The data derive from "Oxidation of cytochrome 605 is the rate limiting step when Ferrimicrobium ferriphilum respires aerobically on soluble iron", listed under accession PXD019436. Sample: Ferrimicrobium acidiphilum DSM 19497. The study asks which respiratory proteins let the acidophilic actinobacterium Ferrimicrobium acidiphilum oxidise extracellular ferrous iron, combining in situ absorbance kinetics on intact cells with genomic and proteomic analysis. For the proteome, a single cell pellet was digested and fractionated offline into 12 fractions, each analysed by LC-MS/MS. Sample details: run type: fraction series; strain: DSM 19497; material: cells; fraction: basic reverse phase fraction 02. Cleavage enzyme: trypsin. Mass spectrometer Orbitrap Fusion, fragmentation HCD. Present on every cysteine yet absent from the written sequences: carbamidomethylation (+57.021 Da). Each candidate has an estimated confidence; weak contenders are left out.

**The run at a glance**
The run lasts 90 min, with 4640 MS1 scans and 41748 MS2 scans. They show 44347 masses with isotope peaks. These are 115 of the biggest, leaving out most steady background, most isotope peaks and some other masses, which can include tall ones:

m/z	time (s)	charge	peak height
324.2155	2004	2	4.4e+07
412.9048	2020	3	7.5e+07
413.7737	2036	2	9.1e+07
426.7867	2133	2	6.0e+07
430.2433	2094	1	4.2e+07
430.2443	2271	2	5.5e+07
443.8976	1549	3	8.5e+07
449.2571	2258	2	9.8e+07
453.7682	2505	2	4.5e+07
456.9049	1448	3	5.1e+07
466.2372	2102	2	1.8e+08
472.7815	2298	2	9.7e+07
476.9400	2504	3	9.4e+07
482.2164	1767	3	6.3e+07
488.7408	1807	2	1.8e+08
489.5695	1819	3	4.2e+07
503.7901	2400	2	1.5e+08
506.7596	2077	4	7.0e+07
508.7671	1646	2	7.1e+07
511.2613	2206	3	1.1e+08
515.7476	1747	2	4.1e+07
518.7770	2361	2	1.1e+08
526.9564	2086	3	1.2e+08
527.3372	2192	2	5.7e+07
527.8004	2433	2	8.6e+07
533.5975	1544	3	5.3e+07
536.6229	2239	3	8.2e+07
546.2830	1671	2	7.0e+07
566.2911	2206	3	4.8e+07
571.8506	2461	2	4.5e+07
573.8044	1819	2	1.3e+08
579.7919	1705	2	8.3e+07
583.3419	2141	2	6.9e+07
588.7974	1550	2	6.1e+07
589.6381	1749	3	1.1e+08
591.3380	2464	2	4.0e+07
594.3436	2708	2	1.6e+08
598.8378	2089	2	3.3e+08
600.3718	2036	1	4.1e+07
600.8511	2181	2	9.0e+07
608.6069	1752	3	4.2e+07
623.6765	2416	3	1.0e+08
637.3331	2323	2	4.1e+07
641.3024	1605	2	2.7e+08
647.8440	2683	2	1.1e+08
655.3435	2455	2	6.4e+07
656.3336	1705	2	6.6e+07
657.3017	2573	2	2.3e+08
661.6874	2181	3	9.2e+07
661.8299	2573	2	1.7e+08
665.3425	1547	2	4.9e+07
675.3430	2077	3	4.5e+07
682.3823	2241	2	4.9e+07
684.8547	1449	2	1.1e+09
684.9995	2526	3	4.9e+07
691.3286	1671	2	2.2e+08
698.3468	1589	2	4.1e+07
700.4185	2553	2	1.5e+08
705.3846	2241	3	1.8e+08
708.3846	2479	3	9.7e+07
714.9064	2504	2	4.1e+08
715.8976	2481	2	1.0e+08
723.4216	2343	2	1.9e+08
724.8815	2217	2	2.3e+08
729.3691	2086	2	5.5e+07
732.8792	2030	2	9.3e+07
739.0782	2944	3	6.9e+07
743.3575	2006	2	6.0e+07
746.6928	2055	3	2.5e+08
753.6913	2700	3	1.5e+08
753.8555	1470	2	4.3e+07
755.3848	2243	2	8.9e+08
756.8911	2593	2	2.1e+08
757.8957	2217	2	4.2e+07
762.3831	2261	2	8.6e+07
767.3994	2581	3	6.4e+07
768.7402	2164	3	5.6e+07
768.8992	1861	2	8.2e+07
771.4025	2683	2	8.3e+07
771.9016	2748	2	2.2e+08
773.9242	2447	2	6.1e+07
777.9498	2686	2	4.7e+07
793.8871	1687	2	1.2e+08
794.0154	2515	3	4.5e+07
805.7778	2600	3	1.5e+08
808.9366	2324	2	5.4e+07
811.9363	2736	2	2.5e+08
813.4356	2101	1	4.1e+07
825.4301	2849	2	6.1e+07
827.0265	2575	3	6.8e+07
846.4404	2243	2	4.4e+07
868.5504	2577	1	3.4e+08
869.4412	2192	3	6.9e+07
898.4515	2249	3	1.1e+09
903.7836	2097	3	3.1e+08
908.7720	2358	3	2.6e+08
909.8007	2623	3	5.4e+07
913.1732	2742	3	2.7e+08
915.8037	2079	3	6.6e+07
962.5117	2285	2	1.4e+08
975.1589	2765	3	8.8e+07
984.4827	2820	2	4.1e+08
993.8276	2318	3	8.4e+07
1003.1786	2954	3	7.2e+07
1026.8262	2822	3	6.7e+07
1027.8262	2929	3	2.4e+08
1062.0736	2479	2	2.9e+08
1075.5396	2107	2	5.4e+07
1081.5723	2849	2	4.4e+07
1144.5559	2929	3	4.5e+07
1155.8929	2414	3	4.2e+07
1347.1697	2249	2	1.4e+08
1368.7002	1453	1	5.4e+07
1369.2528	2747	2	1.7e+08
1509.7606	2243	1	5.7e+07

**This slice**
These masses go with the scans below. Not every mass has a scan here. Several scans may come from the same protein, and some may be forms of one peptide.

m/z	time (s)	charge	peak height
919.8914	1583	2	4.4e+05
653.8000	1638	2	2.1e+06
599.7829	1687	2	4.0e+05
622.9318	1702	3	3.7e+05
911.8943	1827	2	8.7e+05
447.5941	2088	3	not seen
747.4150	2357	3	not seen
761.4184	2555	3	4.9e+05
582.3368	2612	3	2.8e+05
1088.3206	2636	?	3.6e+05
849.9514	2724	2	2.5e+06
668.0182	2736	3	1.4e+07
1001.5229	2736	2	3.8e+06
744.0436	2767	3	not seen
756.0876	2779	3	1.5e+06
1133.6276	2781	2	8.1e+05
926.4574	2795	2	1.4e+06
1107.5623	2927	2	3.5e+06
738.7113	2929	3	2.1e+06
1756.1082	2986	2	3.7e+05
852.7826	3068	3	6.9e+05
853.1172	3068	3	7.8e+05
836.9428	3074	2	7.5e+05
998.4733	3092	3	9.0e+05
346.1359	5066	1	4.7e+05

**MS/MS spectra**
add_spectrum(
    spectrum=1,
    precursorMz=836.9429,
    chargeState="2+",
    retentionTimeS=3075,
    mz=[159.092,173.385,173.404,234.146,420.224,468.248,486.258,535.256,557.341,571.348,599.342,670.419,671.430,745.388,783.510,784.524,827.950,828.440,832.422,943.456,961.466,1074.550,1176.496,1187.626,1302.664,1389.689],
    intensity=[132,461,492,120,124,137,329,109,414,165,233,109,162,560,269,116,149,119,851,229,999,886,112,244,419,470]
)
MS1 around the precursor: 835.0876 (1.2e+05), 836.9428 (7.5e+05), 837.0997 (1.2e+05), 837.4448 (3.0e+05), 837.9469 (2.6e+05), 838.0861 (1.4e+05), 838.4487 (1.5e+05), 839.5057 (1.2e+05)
Candidates, best first: {"LGLSDLLESPIDWSK": 0.99}
Labelled peaks:
  234.146 y2
  420.224 y3
  535.256 y4
  745.388 y6
  832.422 y7
  961.466 y8
  1074.550 y9
  1187.626 y10
  1302.664 y11
  1389.689 y12
  486.258 b5
  599.342 b6
  943.456 y8-18
  468.248 b5-18
  571.348 a6
  827.950 precursor-18(2+)
  828.440 precursor-17(2+)
  159.092 imm(W)

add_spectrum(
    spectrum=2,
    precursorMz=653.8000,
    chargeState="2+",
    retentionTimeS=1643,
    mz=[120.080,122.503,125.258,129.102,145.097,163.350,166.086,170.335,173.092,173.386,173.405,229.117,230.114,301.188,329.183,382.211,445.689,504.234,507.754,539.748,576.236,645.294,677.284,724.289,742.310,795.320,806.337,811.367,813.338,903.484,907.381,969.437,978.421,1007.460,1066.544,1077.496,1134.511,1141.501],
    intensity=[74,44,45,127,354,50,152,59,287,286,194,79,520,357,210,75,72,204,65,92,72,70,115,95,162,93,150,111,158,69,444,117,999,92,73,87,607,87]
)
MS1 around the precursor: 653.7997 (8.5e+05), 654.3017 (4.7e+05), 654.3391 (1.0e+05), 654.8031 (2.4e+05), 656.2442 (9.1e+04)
Candidates, best first: {"TAGVATETHDSAF": 0.99}
Labelled peaks:
  166.086 y1
  576.236 y5
  677.284 y6
  806.337 y7
  907.381 y8
  978.421 y9
  1077.496 y10
  1134.511 y11
  173.092 b2
  230.114 b3
  329.183 b4
  1141.501 b12
  382.211 b5-18
  145.097 a2
  301.188 a4
  645.294 precursor-17(2+)
  120.080 imm(F)

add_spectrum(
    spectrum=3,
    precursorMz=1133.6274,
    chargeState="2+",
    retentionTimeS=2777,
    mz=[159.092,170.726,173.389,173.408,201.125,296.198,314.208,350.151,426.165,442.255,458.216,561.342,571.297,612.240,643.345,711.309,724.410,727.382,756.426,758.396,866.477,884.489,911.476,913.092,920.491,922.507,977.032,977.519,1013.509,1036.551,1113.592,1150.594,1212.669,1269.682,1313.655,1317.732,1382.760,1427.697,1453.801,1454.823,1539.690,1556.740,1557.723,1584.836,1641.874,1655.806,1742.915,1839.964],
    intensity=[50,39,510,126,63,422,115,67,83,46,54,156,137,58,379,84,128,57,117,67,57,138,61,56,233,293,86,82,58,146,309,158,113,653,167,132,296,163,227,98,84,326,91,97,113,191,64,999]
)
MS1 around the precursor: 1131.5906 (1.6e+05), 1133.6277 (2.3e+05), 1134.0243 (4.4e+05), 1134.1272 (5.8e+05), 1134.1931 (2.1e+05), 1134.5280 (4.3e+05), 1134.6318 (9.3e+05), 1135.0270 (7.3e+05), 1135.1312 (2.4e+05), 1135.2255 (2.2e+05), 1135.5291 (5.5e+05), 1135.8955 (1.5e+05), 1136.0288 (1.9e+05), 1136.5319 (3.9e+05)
Candidates, best first: {"VTILPTGMALGVTQQLPLEER": 0.99}
Labelled peaks:
  643.345 y5
  756.426 y6
  1113.592 y9
  1212.669 y10
  1269.682 y11
  1453.801 y13
  1584.836 y14
  1641.874 y15
  1742.915 y16
  1839.964 y17
  920.491 y17(2+)
  977.032 y18(2+)
  201.125 b2
  314.208 b3
  884.489 b9
  1382.760 b14
  911.476 y17-18(2+)
  296.198 b3-18
  866.477 b9-18

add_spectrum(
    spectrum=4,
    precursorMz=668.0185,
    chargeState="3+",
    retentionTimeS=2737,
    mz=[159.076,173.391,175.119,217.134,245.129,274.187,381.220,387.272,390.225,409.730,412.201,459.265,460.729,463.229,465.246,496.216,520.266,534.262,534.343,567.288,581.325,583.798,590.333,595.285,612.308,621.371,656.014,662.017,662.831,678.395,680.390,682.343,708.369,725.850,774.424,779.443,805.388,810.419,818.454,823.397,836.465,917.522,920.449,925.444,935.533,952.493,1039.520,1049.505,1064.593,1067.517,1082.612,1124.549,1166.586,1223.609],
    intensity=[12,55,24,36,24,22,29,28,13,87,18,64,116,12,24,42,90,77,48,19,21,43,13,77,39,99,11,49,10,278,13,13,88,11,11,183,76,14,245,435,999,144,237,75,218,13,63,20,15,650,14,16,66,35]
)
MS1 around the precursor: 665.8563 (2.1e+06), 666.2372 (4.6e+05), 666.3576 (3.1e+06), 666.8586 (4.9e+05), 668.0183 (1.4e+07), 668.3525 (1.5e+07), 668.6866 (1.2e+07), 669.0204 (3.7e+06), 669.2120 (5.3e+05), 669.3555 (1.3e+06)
Candidates, best first: {"DSGVHVLDPFVGTGSFIVR": 0.99}
Labelled peaks:
  175.119 y1
  274.187 y2
  387.272 y3
  534.343 y4
  621.371 y5
  678.395 y6
  779.443 y7
  390.225 y7(2+)
  836.465 y8
  935.533 y9
  590.333 y11(2+)
  496.216 b5
  595.285 b6
  708.369 b7
  823.397 b8
  412.201 b8(2+)
  920.449 b9
  460.729 b9(2+)
  1067.517 b10
  534.262 b10(2+)
  1166.586 b11
  583.798 b11(2+)
  1223.609 b12
  612.308 b12(2+)
  662.831 b13(2+)
  381.220 y7-18(2+)
  818.454 y8-18
  409.730 y8-18(2+)
  917.522 y9-18
  459.265 y9-18(2+)
  1064.593 y10-18
  581.325 y11-18(2+)
  805.388 b8-18
  1049.505 b10-18
  682.343 b14-18(2+)
  725.850 b15-18(2+)
  567.288 a6
  1039.520 a10
  662.017 precursor-18(3+)
  159.076 internal-GT
  217.134 internal-PF-28
  245.129 internal-PF
  465.246 internal-HVLD

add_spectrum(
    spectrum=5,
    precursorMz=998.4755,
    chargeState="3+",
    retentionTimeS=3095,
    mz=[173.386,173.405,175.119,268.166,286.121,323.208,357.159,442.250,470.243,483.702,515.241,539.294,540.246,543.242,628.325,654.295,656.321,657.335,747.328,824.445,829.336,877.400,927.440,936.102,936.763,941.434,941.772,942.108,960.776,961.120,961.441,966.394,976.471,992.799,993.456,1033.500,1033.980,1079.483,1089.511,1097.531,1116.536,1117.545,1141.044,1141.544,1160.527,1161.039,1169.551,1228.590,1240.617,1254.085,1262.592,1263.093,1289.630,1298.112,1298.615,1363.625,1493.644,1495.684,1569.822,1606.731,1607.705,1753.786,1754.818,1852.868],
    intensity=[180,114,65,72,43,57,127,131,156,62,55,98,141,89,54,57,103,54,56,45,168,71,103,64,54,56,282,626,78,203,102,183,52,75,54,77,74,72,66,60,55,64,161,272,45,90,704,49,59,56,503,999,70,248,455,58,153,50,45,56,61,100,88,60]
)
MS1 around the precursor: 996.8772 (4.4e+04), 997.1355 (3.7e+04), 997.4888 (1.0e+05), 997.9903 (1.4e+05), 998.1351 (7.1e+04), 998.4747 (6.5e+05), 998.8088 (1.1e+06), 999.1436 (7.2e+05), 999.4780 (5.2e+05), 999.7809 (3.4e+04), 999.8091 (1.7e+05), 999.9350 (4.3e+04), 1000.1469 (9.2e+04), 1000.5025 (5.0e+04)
Candidates, best first: {"IGPMAWGSQNVVFLGEDLLHSSDYSDR": 0.99}
Labelled peaks:
  175.119 y1
  540.246 y4
  829.336 y7
  966.394 y8
  483.702 y8(2+)
  1079.483 y9
  654.295 y11(2+)
  1493.644 y13
  747.328 y13(2+)
  1606.731 y14
  1753.786 y15
  877.400 y15(2+)
  1852.868 y16
  976.471 y17(2+)
  1033.500 y18(2+)
  1097.531 y19(2+)
  1141.044 y20(2+)
  1169.551 y21(2+)
  1262.592 y22(2+)
  1298.112 y23(2+)
  1363.625 y24(2+)
  941.772 y25(3+)
  960.776 y26(3+)
  268.166 b3
  470.243 b5
  656.321 b6
  1141.544 b11
  1240.617 b12
  1160.527 y21-18(2+)
  1161.039 y21-17(2+)
  1254.085 y22-17(2+)
  1117.545 b21-18(2+)
  442.250 a5
  628.325 a6
  992.799 precursor-17(3+)
  286.121 internal-GPM
  357.159 internal-GPMA
  543.242 internal-PMAWG
  942.108 y25(3+)+i
  1263.093 y22(2+)+i
  1298.615 y23(2+)+i

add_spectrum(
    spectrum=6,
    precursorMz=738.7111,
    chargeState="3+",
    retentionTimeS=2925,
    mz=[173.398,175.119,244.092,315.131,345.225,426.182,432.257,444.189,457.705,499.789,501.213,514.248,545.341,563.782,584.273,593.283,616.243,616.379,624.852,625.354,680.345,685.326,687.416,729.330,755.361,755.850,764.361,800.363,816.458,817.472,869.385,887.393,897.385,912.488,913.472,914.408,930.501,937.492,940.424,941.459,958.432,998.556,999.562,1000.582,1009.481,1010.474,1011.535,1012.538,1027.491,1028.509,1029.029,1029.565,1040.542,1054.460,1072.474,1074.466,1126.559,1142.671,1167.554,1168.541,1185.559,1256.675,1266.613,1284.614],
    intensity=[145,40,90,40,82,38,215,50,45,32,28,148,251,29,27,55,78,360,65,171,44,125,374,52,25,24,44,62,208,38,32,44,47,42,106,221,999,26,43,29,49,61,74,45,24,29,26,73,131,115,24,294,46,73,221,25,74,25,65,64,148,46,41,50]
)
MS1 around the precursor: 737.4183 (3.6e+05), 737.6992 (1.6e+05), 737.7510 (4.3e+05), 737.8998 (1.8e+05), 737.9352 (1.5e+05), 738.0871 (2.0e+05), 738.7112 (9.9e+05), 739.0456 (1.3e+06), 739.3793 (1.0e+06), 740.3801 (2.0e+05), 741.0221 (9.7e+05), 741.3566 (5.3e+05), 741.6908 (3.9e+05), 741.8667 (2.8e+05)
Candidates, best first: {"GTPGMSGADLANLVNEAALSAVR": 0.99}
Labelled peaks:
  175.119 y1
  345.225 y3
  432.257 y4
  545.341 y5
  616.379 y6
  687.416 y7
  816.458 y8
  930.501 y9
  1029.565 y10
  444.189 b5
  887.393 b10
  958.432 b11
  1072.474 b12
  1185.559 b13
  912.488 y9-18
  913.472 y9-17
  1012.538 y10-17
  426.182 b5-18
  869.385 b10-18
  940.424 b11-18
  1054.460 b12-18
  1167.554 b13-18
  1168.541 b13-17
  1266.613 b14-18
  244.092 internal-NE
  315.131 internal-NEA
  501.213 internal-PGMSGA

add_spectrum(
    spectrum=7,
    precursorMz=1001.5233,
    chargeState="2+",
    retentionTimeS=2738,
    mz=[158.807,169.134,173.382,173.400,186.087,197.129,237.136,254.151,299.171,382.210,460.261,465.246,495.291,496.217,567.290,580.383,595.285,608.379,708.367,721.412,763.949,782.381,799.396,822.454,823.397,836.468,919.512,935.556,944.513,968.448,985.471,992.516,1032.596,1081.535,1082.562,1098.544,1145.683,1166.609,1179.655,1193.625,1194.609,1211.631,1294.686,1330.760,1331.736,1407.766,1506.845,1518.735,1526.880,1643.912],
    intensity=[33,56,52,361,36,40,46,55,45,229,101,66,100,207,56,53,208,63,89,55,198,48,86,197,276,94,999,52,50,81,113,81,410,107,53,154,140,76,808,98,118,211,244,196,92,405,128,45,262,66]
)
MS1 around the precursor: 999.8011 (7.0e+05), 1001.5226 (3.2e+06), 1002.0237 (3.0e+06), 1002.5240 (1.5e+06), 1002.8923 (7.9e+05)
The same neutral mass as scan 4, at another charge and at about the same time. The peaks in common include scan 4's b5, b6, b7, b8 and y8.
Candidates, best first: {"DSGVHVLDPFVGTGSFIVR": 0.90}
Labelled peaks:
  836.468 y8
  1179.655 y11
  1294.686 y12
  1407.766 y13
  1506.845 y14
  1643.912 y15
  822.454 y15(2+)
  496.217 b5
  595.285 b6
  708.367 b7
  823.397 b8
  799.396 b16-18(2+)
  567.290 a6
  992.516 precursor-18(2+)
  465.246 internal-HVLD

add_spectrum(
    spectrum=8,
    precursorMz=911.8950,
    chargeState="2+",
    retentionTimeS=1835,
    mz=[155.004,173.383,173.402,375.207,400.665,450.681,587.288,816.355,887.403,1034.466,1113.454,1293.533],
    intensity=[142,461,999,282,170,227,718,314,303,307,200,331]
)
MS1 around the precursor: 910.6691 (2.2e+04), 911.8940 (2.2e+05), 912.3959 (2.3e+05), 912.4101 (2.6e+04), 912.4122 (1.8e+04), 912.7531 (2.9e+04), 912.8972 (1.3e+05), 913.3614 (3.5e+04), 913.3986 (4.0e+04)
Candidates, best first: {"ISDSQEEFANDPDPMK": 0.90}
Labelled peaks:
  375.207 y3
  587.288 y5
  816.355 y7
  887.403 y8
  1034.466 y9

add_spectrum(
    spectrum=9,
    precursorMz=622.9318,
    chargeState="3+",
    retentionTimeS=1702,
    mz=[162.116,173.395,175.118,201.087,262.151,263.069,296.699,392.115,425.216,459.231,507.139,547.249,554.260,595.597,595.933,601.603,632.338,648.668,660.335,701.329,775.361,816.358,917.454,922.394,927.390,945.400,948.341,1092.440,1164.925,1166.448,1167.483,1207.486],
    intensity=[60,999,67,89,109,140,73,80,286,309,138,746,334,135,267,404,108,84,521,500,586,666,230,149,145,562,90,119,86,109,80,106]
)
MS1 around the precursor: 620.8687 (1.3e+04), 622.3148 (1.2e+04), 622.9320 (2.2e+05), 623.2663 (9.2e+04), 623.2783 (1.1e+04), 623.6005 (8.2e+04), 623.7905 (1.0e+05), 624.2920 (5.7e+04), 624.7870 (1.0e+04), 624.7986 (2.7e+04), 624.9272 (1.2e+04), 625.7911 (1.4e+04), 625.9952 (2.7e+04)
Candidates, best first: {"RSSSEIDM(ox)EDFEYSR": 0.99}
Labelled peaks:
  175.118 y1
  262.151 y2
  425.216 y3
  554.260 y4
  701.329 y5
  816.358 y6
  945.400 y7
  1092.440 y8
  547.249 b5
  660.335 b6
  775.361 b7
  922.394 b8
  927.390 y7-18
  632.338 a6
  601.603 precursor-64(3+)
  263.069 internal-DM(ox)
  392.115 internal-DM(ox)E
  507.139 internal-DM(ox)ED

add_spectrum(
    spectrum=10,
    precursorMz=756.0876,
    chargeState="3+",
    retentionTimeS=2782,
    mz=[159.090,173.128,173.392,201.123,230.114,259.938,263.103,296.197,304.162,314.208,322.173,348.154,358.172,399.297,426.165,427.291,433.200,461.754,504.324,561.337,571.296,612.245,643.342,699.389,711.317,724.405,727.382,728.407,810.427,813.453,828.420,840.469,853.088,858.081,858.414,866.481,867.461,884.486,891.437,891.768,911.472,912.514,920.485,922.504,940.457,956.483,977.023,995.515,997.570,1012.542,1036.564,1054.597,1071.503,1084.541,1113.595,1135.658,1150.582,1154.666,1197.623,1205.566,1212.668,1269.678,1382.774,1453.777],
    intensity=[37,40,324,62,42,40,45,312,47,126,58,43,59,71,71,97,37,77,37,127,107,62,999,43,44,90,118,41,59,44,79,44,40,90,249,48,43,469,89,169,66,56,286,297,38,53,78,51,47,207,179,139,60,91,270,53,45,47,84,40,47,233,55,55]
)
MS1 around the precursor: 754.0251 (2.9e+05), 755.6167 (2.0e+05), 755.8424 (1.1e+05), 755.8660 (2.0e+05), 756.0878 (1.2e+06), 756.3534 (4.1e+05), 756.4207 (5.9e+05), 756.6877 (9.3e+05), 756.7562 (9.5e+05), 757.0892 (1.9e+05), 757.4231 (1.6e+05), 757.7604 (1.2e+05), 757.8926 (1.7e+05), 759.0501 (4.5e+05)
Same neutral mass as scan 3, in a different charge state and at about the same time. Shared peaks include that scan's b9, b14, y5, y9, y10, y11, y17(2+) and y18(2+).
Candidates, best first: {"VTILPTGMALGVTQQLPLEER": 0.99}
Labelled peaks:
  304.162 y2
  433.200 y3
  643.342 y5
  322.173 y5(2+)
  1012.542 y8
  1113.595 y9
  1212.668 y10
  1269.678 y11
  920.485 y17(2+)
  977.023 y18(2+)
  201.123 b2
  314.208 b3
  427.291 b4
  813.453 b8
  884.486 b9
  997.570 b10
  1054.597 b11
  1382.774 b14
  867.461 y7-17
  995.515 y8-17
  911.472 y17-18(2+)
  296.197 b3-18
  866.481 b9-18
  1135.658 b12-18
  173.128 a2
  399.297 a4
  230.114 internal-TQ
  358.172 internal-TQQ

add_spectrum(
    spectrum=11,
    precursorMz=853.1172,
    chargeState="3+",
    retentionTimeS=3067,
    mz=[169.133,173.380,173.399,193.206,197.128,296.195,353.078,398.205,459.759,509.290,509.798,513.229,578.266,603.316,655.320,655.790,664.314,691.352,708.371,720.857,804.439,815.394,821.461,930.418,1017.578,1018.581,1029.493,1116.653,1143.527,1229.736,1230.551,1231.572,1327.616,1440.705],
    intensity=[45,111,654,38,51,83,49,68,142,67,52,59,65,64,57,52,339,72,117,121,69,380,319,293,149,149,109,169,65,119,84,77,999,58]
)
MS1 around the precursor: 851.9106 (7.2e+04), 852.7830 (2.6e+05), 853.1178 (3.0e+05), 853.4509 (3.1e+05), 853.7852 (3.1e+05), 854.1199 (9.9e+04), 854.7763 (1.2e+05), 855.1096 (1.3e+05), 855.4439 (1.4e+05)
Candidates, best first: {"QFGYVILPVVIPSNVDPDEALDR picked at isotope +1": 0.99}
Labelled peaks:
  603.316 y5
  815.394 y7
  930.418 y8
  1029.493 y9
  1143.527 y10
  1230.551 y11
  1327.616 y12
  664.314 y12(2+)
  1440.705 y13
  720.857 y13(2+)
  708.371 b6
  821.461 b7
  1017.578 b9
  1116.653 b10
  1229.736 b11
  655.320 y12-18(2+)
  655.790 y12-17(2+)
  578.266 b5-17
  691.352 b6-17
  804.439 b7-17
  169.133 internal-PV-28
  197.128 internal-PV
  398.205 internal-PSNV
  1018.581 b9+i

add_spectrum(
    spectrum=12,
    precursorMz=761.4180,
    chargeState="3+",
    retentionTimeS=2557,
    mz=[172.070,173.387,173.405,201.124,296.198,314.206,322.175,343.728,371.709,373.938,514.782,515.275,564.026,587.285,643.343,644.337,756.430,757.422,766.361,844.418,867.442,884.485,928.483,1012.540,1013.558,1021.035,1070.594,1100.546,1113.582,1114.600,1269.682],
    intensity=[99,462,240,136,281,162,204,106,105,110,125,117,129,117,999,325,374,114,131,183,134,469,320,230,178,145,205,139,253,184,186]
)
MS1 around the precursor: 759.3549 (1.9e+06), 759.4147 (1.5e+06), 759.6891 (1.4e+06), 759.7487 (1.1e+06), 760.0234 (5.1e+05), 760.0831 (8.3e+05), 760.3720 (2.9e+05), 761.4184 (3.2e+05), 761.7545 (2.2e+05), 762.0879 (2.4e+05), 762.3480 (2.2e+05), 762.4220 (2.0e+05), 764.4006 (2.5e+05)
Compared with scan 10, this peptide measures about 15.99 Da heavier. The peaks in common include scan 10's b2, b3, y5, y5(2+), y8, y9 and y11. Moved by the same mass, divided by the ion's charge: that scan's b11 to 1070.594, y17(2+) to 928.483.
Candidates, best first: {"VTILPTGM(ox)ALGVTQQLPLEER": 0.99}
Labelled peaks:
  643.343 y5
  322.175 y5(2+)
  756.430 y6
  884.485 y7
  1012.540 y8
  1113.582 y9
  1269.682 y11
  928.483 y17(2+)
  201.124 b2
  314.206 b3
  1070.594 b11
  296.198 b3-18
  587.285 internal-PTGM(ox)AL

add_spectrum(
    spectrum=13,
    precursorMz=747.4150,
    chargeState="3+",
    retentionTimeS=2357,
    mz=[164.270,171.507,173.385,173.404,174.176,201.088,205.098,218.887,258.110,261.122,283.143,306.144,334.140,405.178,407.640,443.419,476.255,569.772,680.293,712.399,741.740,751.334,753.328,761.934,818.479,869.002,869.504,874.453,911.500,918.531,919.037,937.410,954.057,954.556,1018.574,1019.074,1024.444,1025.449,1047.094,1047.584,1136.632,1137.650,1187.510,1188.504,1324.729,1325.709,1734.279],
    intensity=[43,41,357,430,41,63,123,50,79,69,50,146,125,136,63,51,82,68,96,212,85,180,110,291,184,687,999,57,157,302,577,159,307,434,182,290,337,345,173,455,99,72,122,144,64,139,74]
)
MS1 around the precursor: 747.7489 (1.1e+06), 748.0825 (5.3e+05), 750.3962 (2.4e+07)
Candidates, best first: {"FGEAVTLVVTSPKPPDLNTVR": 0.99}
Labelled peaks:
  911.500 y8
  1136.632 y10
  1324.729 y12
  712.399 y13(2+)
  761.934 y14(2+)
  818.479 y15(2+)
  869.002 y16(2+)
  918.531 y17(2+)
  954.057 y18(2+)
  1018.574 y19(2+)
  1047.094 y20(2+)
  205.098 b2
  334.140 b3
  405.178 b4
  306.144 a3
  741.740 precursor-17(3+)
  258.110 internal-GEA
  869.504 y16(2+)+i
  919.037 y17(2+)+i
  954.556 y18(2+)+i
  1019.074 y19(2+)+i

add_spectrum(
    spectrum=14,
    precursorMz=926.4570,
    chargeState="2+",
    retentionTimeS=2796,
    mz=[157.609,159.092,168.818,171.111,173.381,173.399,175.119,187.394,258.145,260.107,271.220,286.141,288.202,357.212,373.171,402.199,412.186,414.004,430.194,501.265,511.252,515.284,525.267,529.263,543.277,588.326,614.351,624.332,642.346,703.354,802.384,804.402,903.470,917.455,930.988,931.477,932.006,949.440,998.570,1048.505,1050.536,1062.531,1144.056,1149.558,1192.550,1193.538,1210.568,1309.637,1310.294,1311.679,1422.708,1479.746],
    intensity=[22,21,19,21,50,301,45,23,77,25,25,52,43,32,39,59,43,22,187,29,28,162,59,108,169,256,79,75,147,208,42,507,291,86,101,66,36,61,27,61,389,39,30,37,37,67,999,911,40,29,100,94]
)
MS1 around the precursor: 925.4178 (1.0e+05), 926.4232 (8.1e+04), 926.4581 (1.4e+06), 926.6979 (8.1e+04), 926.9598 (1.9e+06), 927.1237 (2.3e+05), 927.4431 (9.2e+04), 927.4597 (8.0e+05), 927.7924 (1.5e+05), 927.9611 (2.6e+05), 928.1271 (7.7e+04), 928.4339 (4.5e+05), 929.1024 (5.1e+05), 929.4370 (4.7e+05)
Candidates, best first: {"IGDSGIVCFVTN(deam)GGWLR": 0.99}
Labelled peaks:
  175.119 y1
  288.202 y2
  588.326 y5
  703.354 y6
  804.402 y7
  903.470 y8
  1050.536 y9
  1210.568 y10
  1309.637 y11
  1422.708 y12
  1479.746 y13
  171.111 b2
  286.141 b3
  373.171 b4
  430.194 b5
  543.277 b6
  642.346 b7
  802.384 b8
  949.440 b9
  1048.505 b10
  1149.558 b11
  1192.550 y10-18
  1193.538 y10-17
  412.186 b5-18
  525.267 b6-18
  624.332 b7-18
  258.145 a3
  402.199 a5
  515.284 a6
  614.351 a7
  917.455 precursor-18(2+)
  260.107 internal-VC
  357.212 internal-SGIV
  159.092 imm(W)

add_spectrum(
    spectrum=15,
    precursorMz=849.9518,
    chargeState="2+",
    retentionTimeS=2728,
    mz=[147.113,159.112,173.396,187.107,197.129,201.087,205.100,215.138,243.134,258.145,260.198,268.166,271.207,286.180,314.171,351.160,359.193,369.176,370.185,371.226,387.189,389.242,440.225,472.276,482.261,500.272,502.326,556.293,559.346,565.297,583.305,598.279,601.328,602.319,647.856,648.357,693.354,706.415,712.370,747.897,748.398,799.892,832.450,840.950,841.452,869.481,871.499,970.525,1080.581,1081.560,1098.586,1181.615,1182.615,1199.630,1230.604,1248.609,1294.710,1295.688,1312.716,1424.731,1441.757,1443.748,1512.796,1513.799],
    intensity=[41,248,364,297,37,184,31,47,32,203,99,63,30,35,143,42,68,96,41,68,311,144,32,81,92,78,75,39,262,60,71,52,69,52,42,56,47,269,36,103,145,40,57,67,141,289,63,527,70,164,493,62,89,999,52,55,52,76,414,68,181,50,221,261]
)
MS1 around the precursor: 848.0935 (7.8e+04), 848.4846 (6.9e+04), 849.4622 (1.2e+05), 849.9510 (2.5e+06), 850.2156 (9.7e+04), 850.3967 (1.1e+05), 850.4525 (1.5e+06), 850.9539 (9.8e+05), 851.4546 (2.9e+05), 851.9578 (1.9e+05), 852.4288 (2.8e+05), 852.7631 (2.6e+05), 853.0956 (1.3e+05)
Candidates, best first: {"SVAELTQTYFGLELK": 0.99}
Labelled peaks:
  147.113 y1
  260.198 y2
  389.242 y3
  502.326 y4
  559.346 y5
  706.415 y6
  869.481 y7
  970.525 y8
  1098.586 y9
  1199.630 y10
  1312.716 y11
  1441.757 y12
  1512.796 y13
  187.107 b2
  258.145 b3
  387.189 b4
  500.272 b5
  371.226 y3-18
  1080.581 y9-18
  1081.560 y9-17
  1181.615 y10-18
  1182.615 y10-17
  1294.710 y11-18
  1295.688 y11-17
  647.856 y11-18(2+)
  1424.731 y12-17
  747.897 y13-18(2+)
  369.176 b4-18
  482.261 b5-18
  583.305 b6-18
  159.112 a2
  359.193 a4
  472.276 a5
  840.950 precursor-18(2+)
  197.129 internal-LT-18
  201.087 internal-AE
  215.138 internal-LT
  243.134 internal-EL
  314.171 internal-AEL
  648.357 y11-18(2+)+i
  748.398 y13-18(2+)+i
  1513.799 y13+i

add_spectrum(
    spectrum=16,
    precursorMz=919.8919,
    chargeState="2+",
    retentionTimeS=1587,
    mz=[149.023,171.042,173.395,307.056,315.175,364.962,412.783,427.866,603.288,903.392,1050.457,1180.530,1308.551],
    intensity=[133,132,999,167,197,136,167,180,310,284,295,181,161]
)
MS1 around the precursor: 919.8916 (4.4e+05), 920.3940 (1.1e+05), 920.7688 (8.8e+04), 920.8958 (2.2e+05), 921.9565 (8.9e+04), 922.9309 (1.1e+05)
Compared with scan 8, this peptide measures about 15.99 Da heavier. Shifted by that mass: scan 8's y5 to 603.288, y8 to 903.392, y9 to 1050.457.
Candidates, best first: {"ISDSQEEFANDPDPM(ox)K": 0.90}
Labelled peaks:
  603.288 y5
  903.392 y8
  1050.457 y9
  1308.551 y11

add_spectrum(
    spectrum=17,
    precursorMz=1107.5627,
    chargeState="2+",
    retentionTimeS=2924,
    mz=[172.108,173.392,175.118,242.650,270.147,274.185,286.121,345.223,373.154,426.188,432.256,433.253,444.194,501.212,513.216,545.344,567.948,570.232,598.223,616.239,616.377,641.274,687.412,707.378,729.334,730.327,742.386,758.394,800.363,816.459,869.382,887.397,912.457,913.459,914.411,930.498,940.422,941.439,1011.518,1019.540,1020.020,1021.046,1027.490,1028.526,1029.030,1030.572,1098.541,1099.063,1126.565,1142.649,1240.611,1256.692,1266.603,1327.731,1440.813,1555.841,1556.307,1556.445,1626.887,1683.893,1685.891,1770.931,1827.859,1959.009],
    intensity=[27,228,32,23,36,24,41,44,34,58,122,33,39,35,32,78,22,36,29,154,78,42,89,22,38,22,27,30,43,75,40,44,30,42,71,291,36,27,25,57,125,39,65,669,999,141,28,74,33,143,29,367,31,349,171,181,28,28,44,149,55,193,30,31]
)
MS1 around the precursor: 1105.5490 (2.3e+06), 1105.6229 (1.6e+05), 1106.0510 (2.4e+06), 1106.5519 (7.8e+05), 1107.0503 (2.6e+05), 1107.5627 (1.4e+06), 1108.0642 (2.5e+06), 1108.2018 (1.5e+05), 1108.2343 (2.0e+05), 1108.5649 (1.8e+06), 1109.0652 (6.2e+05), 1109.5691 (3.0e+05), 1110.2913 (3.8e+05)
The same neutral mass as scan 6, in a different charge state and at about the same time. The peaks in common include that scan's y1, y3, y4, y5, y6, y7, y8 and y9.
Candidates, best first: {"GTPGMSGADLANLVNEAALSAVR": 0.99}
Labelled peaks:
  175.118 y1
  274.185 y2
  345.223 y3
  432.256 y4
  545.344 y5
  616.377 y6
  687.412 y7
  816.459 y8
  930.498 y9
  1142.649 y11
  1256.692 y12
  1327.731 y13
  1440.813 y14
  1555.841 y15
  1626.887 y16
  1683.893 y17
  1770.931 y18
  1959.009 y20
  1028.526 y21(2+)
  444.194 b5
  887.397 b10
  1020.020 y21-17(2+)
  513.216 b6-18
  570.232 b7-18
  641.274 b8-18
  869.382 b10-18
  940.422 b11-18
  1266.603 b14-18
  286.121 internal-PGM
  373.154 internal-PGMS
  501.212 internal-PGMSGA
  1029.030 y21(2+)+i

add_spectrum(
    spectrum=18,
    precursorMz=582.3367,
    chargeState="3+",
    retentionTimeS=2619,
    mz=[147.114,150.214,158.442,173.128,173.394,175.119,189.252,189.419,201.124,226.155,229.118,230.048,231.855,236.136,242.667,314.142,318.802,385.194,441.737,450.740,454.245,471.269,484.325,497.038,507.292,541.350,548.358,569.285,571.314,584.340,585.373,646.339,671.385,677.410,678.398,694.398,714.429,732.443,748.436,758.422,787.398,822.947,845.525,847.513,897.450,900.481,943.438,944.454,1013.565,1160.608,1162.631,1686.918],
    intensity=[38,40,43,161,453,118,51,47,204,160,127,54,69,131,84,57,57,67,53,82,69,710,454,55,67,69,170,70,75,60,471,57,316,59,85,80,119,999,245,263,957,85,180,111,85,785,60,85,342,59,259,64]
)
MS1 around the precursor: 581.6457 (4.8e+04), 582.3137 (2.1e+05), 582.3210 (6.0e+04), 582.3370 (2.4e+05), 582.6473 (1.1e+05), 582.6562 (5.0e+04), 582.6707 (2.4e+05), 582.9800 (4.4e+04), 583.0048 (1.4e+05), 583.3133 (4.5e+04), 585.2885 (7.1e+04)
Candidates, best first: {"(pyro)-QLLSLPPLSVGSPQGLR": 0.60}
Labelled peaks:
  175.119 y1
  900.481 y9
  450.740 y9(2+)
  1013.565 y10
  507.292 y10(2+)
  732.443 b7
  845.525 b8
  441.737 y9-18(2+)
  714.429 b7-18

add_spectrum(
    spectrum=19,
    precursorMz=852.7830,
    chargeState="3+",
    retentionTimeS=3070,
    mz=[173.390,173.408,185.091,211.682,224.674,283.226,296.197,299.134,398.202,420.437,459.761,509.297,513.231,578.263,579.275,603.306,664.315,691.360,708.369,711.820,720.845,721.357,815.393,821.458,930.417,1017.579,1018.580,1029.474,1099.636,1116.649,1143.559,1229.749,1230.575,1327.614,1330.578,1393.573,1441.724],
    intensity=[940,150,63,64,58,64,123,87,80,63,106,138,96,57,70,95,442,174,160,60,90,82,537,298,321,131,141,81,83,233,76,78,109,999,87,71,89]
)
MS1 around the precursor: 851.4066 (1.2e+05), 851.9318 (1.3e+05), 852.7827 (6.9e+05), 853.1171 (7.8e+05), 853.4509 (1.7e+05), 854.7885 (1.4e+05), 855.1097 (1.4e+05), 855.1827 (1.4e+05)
Candidates, best first: {"QFGYVILPVVIPSNVDPDEALDR": 0.90}
Labelled peaks:
  603.306 y5
  815.393 y7
  930.417 y8
  1029.474 y9
  1230.575 y11
  1327.614 y12
  664.315 y12(2+)
  720.845 y13(2+)
  708.369 b6
  821.458 b7
  1017.579 b9
  1116.649 b10
  1229.749 b11
  578.263 b5-17
  1099.636 b10-17
  185.091 internal-PS
  296.197 internal-PVV
  299.134 internal-PSN
  398.202 internal-PSNV
  513.231 internal-PSNVD
  1018.580 b9+i

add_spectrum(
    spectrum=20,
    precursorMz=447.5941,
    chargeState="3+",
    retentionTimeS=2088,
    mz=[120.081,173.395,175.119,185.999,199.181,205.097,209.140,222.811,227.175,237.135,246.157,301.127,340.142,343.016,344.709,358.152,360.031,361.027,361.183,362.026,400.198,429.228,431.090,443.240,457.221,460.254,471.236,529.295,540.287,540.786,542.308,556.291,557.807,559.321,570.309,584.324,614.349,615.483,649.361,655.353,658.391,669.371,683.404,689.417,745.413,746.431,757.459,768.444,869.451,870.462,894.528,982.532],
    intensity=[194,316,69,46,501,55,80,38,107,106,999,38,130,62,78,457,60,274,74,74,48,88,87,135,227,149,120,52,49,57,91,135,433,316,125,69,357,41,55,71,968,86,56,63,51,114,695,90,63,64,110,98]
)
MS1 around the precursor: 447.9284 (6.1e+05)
Candidates, best first: {"LLGYHVVVVDAR": 0.99}
Labelled peaks:
  175.119 y1
  246.157 y2
  361.183 y3
  460.254 y4
  559.321 y5
  658.391 y6
  757.459 y7
  894.528 y8
  529.295 y9(2+)
  557.807 y10(2+)
  614.349 y11(2+)
  227.175 b2
  584.324 b5
  199.181 a2
  209.140 internal-HV-28
  237.135 internal-HV
  358.152 internal-GYH
  400.198 internal-YHV
  457.221 internal-GYHV
  471.236 internal-LGYH

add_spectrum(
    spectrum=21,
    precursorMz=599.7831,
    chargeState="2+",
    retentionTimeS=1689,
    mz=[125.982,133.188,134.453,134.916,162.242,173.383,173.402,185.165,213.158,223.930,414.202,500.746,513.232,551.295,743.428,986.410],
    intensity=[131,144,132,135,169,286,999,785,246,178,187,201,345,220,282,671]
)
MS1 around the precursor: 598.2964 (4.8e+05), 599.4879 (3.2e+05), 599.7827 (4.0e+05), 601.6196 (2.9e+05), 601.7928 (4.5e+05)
Candidates, best first: {"LVDSDGVHELD": 0.60}
Labelled peaks:
  513.232 y4
  986.410 y9
  213.158 b2
  185.165 a2

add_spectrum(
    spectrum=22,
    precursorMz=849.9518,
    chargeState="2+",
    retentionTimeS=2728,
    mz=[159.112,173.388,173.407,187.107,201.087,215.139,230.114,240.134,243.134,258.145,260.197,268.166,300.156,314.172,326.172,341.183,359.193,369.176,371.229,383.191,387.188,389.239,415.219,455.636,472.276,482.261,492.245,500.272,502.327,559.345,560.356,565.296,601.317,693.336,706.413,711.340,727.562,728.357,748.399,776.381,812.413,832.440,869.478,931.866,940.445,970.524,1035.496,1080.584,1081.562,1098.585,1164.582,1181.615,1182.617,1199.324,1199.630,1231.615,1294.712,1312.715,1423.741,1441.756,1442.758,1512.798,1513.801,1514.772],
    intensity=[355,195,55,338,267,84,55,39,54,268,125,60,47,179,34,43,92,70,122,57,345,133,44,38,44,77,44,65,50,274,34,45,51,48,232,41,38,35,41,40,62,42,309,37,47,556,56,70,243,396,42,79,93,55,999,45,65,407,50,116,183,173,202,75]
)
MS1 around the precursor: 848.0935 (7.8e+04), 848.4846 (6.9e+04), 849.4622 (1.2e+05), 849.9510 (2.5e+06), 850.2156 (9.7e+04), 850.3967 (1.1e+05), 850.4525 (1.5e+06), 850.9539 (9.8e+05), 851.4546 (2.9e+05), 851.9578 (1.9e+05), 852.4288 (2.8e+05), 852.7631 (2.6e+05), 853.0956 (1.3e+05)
The same precursor as scan 15 and at about the same time. Shared peaks include that scan's y6, y7, y8, y9, y10, y11, y12 and y13.
Candidates, best first: {"SVAELTQTYFGLELK": 0.99}
Labelled peaks:
  260.197 y2
  389.239 y3
  502.327 y4
  559.345 y5
  706.413 y6
  869.478 y7
  970.524 y8
  1098.585 y9
  1199.630 y10
  1312.715 y11
  1441.756 y12
  1512.798 y13
  187.107 b2
  258.145 b3
  387.188 b4
  500.272 b5
  601.317 b6
  371.229 y3-18
  1081.562 y9-17
  1181.615 y10-18
  1294.712 y11-18
  1423.741 y12-18
  240.134 b3-18
  369.176 b4-18
  482.261 b5-18
  812.413 b8-18
  159.112 a2
  359.193 a4
  472.276 a5
  201.087 internal-AE
  215.139 internal-LT
  230.114 internal-TQ
  243.134 internal-EL
  300.156 internal-VAE
  314.172 internal-AEL
  415.219 internal-AELT
  1182.617 y10-18+i
  1442.758 y12+i
  1513.801 y13+i

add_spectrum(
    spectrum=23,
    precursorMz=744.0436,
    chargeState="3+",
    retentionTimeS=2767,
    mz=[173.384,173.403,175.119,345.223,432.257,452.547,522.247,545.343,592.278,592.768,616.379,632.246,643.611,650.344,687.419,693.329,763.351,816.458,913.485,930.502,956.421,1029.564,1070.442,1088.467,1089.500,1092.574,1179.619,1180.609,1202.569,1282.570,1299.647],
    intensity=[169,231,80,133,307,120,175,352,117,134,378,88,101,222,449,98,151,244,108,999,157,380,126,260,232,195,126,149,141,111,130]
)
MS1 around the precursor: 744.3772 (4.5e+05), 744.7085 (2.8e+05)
Compared with scan 6, the neutral mass is about 16.00 Da heavier. Shared peaks include scan 6's y3, y4, y5, y6, y7, y8, y9 and y10. Moved by the same mass: scan 6's b12 to 1088.467.
Candidates, best first: {"GTPGM(ox)SGADLANLVNEAALSAVR": 0.90}
Labelled peaks:
  175.119 y1
  345.223 y3
  432.257 y4
  545.343 y5
  616.379 y6
  687.419 y7
  816.458 y8
  930.502 y9
  1029.564 y10
  1088.467 b12
  913.485 y9-17
  956.421 b11-18
  1070.442 b12-18

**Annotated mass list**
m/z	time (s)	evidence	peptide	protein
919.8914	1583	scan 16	ISDSQEEFANDPDPM(ox)K	Type I restriction enzyme EcoKI subunit R (A0A0D8FT05)
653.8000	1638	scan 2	TAGVATETHDSAF	Type I restriction enzyme EcoKI subunit R (A0A0D8FT05)
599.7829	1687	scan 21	LVDSDGVHELD (uncertain)	fadK1, if the peptide is right
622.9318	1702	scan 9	RSSSEIDM(ox)EDFEYSR	ftsH1
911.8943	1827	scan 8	ISDSQEEFANDPDPMK	Type I restriction enzyme EcoKI subunit R (A0A0D8FT05)
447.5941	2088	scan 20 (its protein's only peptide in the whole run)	LLGYHVVVVDAR	pucA (rests on one peptide)
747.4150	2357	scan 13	FGEAVTLVVTSPKPPDLNTVR	fadK1
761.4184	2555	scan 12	VTILPTGM(ox)ALGVTQQLPLEER	ftsH1
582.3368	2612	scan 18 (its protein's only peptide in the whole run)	(pyro)-QLLSLPPLSVGSPQGLR (uncertain)	Fic/DOC family protein (A0A0D8FTK0), if the peptide is right (rests on one peptide)
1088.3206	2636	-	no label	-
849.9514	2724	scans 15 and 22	SVAELTQTYFGLELK	Type I restriction enzyme EcoKI subunit R (A0A0D8FT05)
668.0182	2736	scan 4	DSGVHVLDPFVGTGSFIVR	Type I restriction enzyme EcoKI subunit R (A0A0D8FT05)
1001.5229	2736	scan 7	DSGVHVLDPFVGTGSFIVR	Type I restriction enzyme EcoKI subunit R (A0A0D8FT05)
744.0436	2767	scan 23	GTPGM(ox)SGADLANLVNEAALSAVR	ftsH1
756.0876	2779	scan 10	VTILPTGMALGVTQQLPLEER	ftsH1
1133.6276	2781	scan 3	VTILPTGMALGVTQQLPLEER	ftsH1
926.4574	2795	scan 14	IGDSGIVCFVTN(deam)GGWLR	Type I restriction enzyme EcoKI subunit R (A0A0D8FT05)
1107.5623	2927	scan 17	GTPGMSGADLANLVNEAALSAVR	ftsH1
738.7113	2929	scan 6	GTPGMSGADLANLVNEAALSAVR	ftsH1
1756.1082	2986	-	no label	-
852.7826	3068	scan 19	QFGYVILPVVIPSNVDPDEALDR	Type I restriction enzyme EcoKI subunit R (A0A0D8FT05)
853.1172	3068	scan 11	QFGYVILPVVIPSNVDPDEALDR picked at isotope +1	Type I restriction enzyme EcoKI subunit R (A0A0D8FT05)
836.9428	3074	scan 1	LGLSDLLESPIDWSK	Type I restriction enzyme EcoKI subunit R (A0A0D8FT05)
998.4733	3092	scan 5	IGPMAWGSQNVVFLGEDLLHSSDYSDR	ftsH1
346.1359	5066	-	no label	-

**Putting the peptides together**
- Scans 1, 2, 4, 7, 8, 11, 14, 15, 16, 19 and 22: 7 peptides of Type I restriction enzyme EcoKI subunit R (FEAC_19760, A0A0D8FT05). These scans cover residues 135-149, 330-342, 456-471, 587-609, 863-896 and 1049-1065 of its 1589 residues.
- Scans 3, 5, 6, 9, 10, 12, 17 and 23: 4 peptides of ATP-dependent zinc metalloprotease FtsH (ftsH1, A0A0D8FZ00). These scans cover residues 396-433, 478-498 and 555-581 of its 679 residues.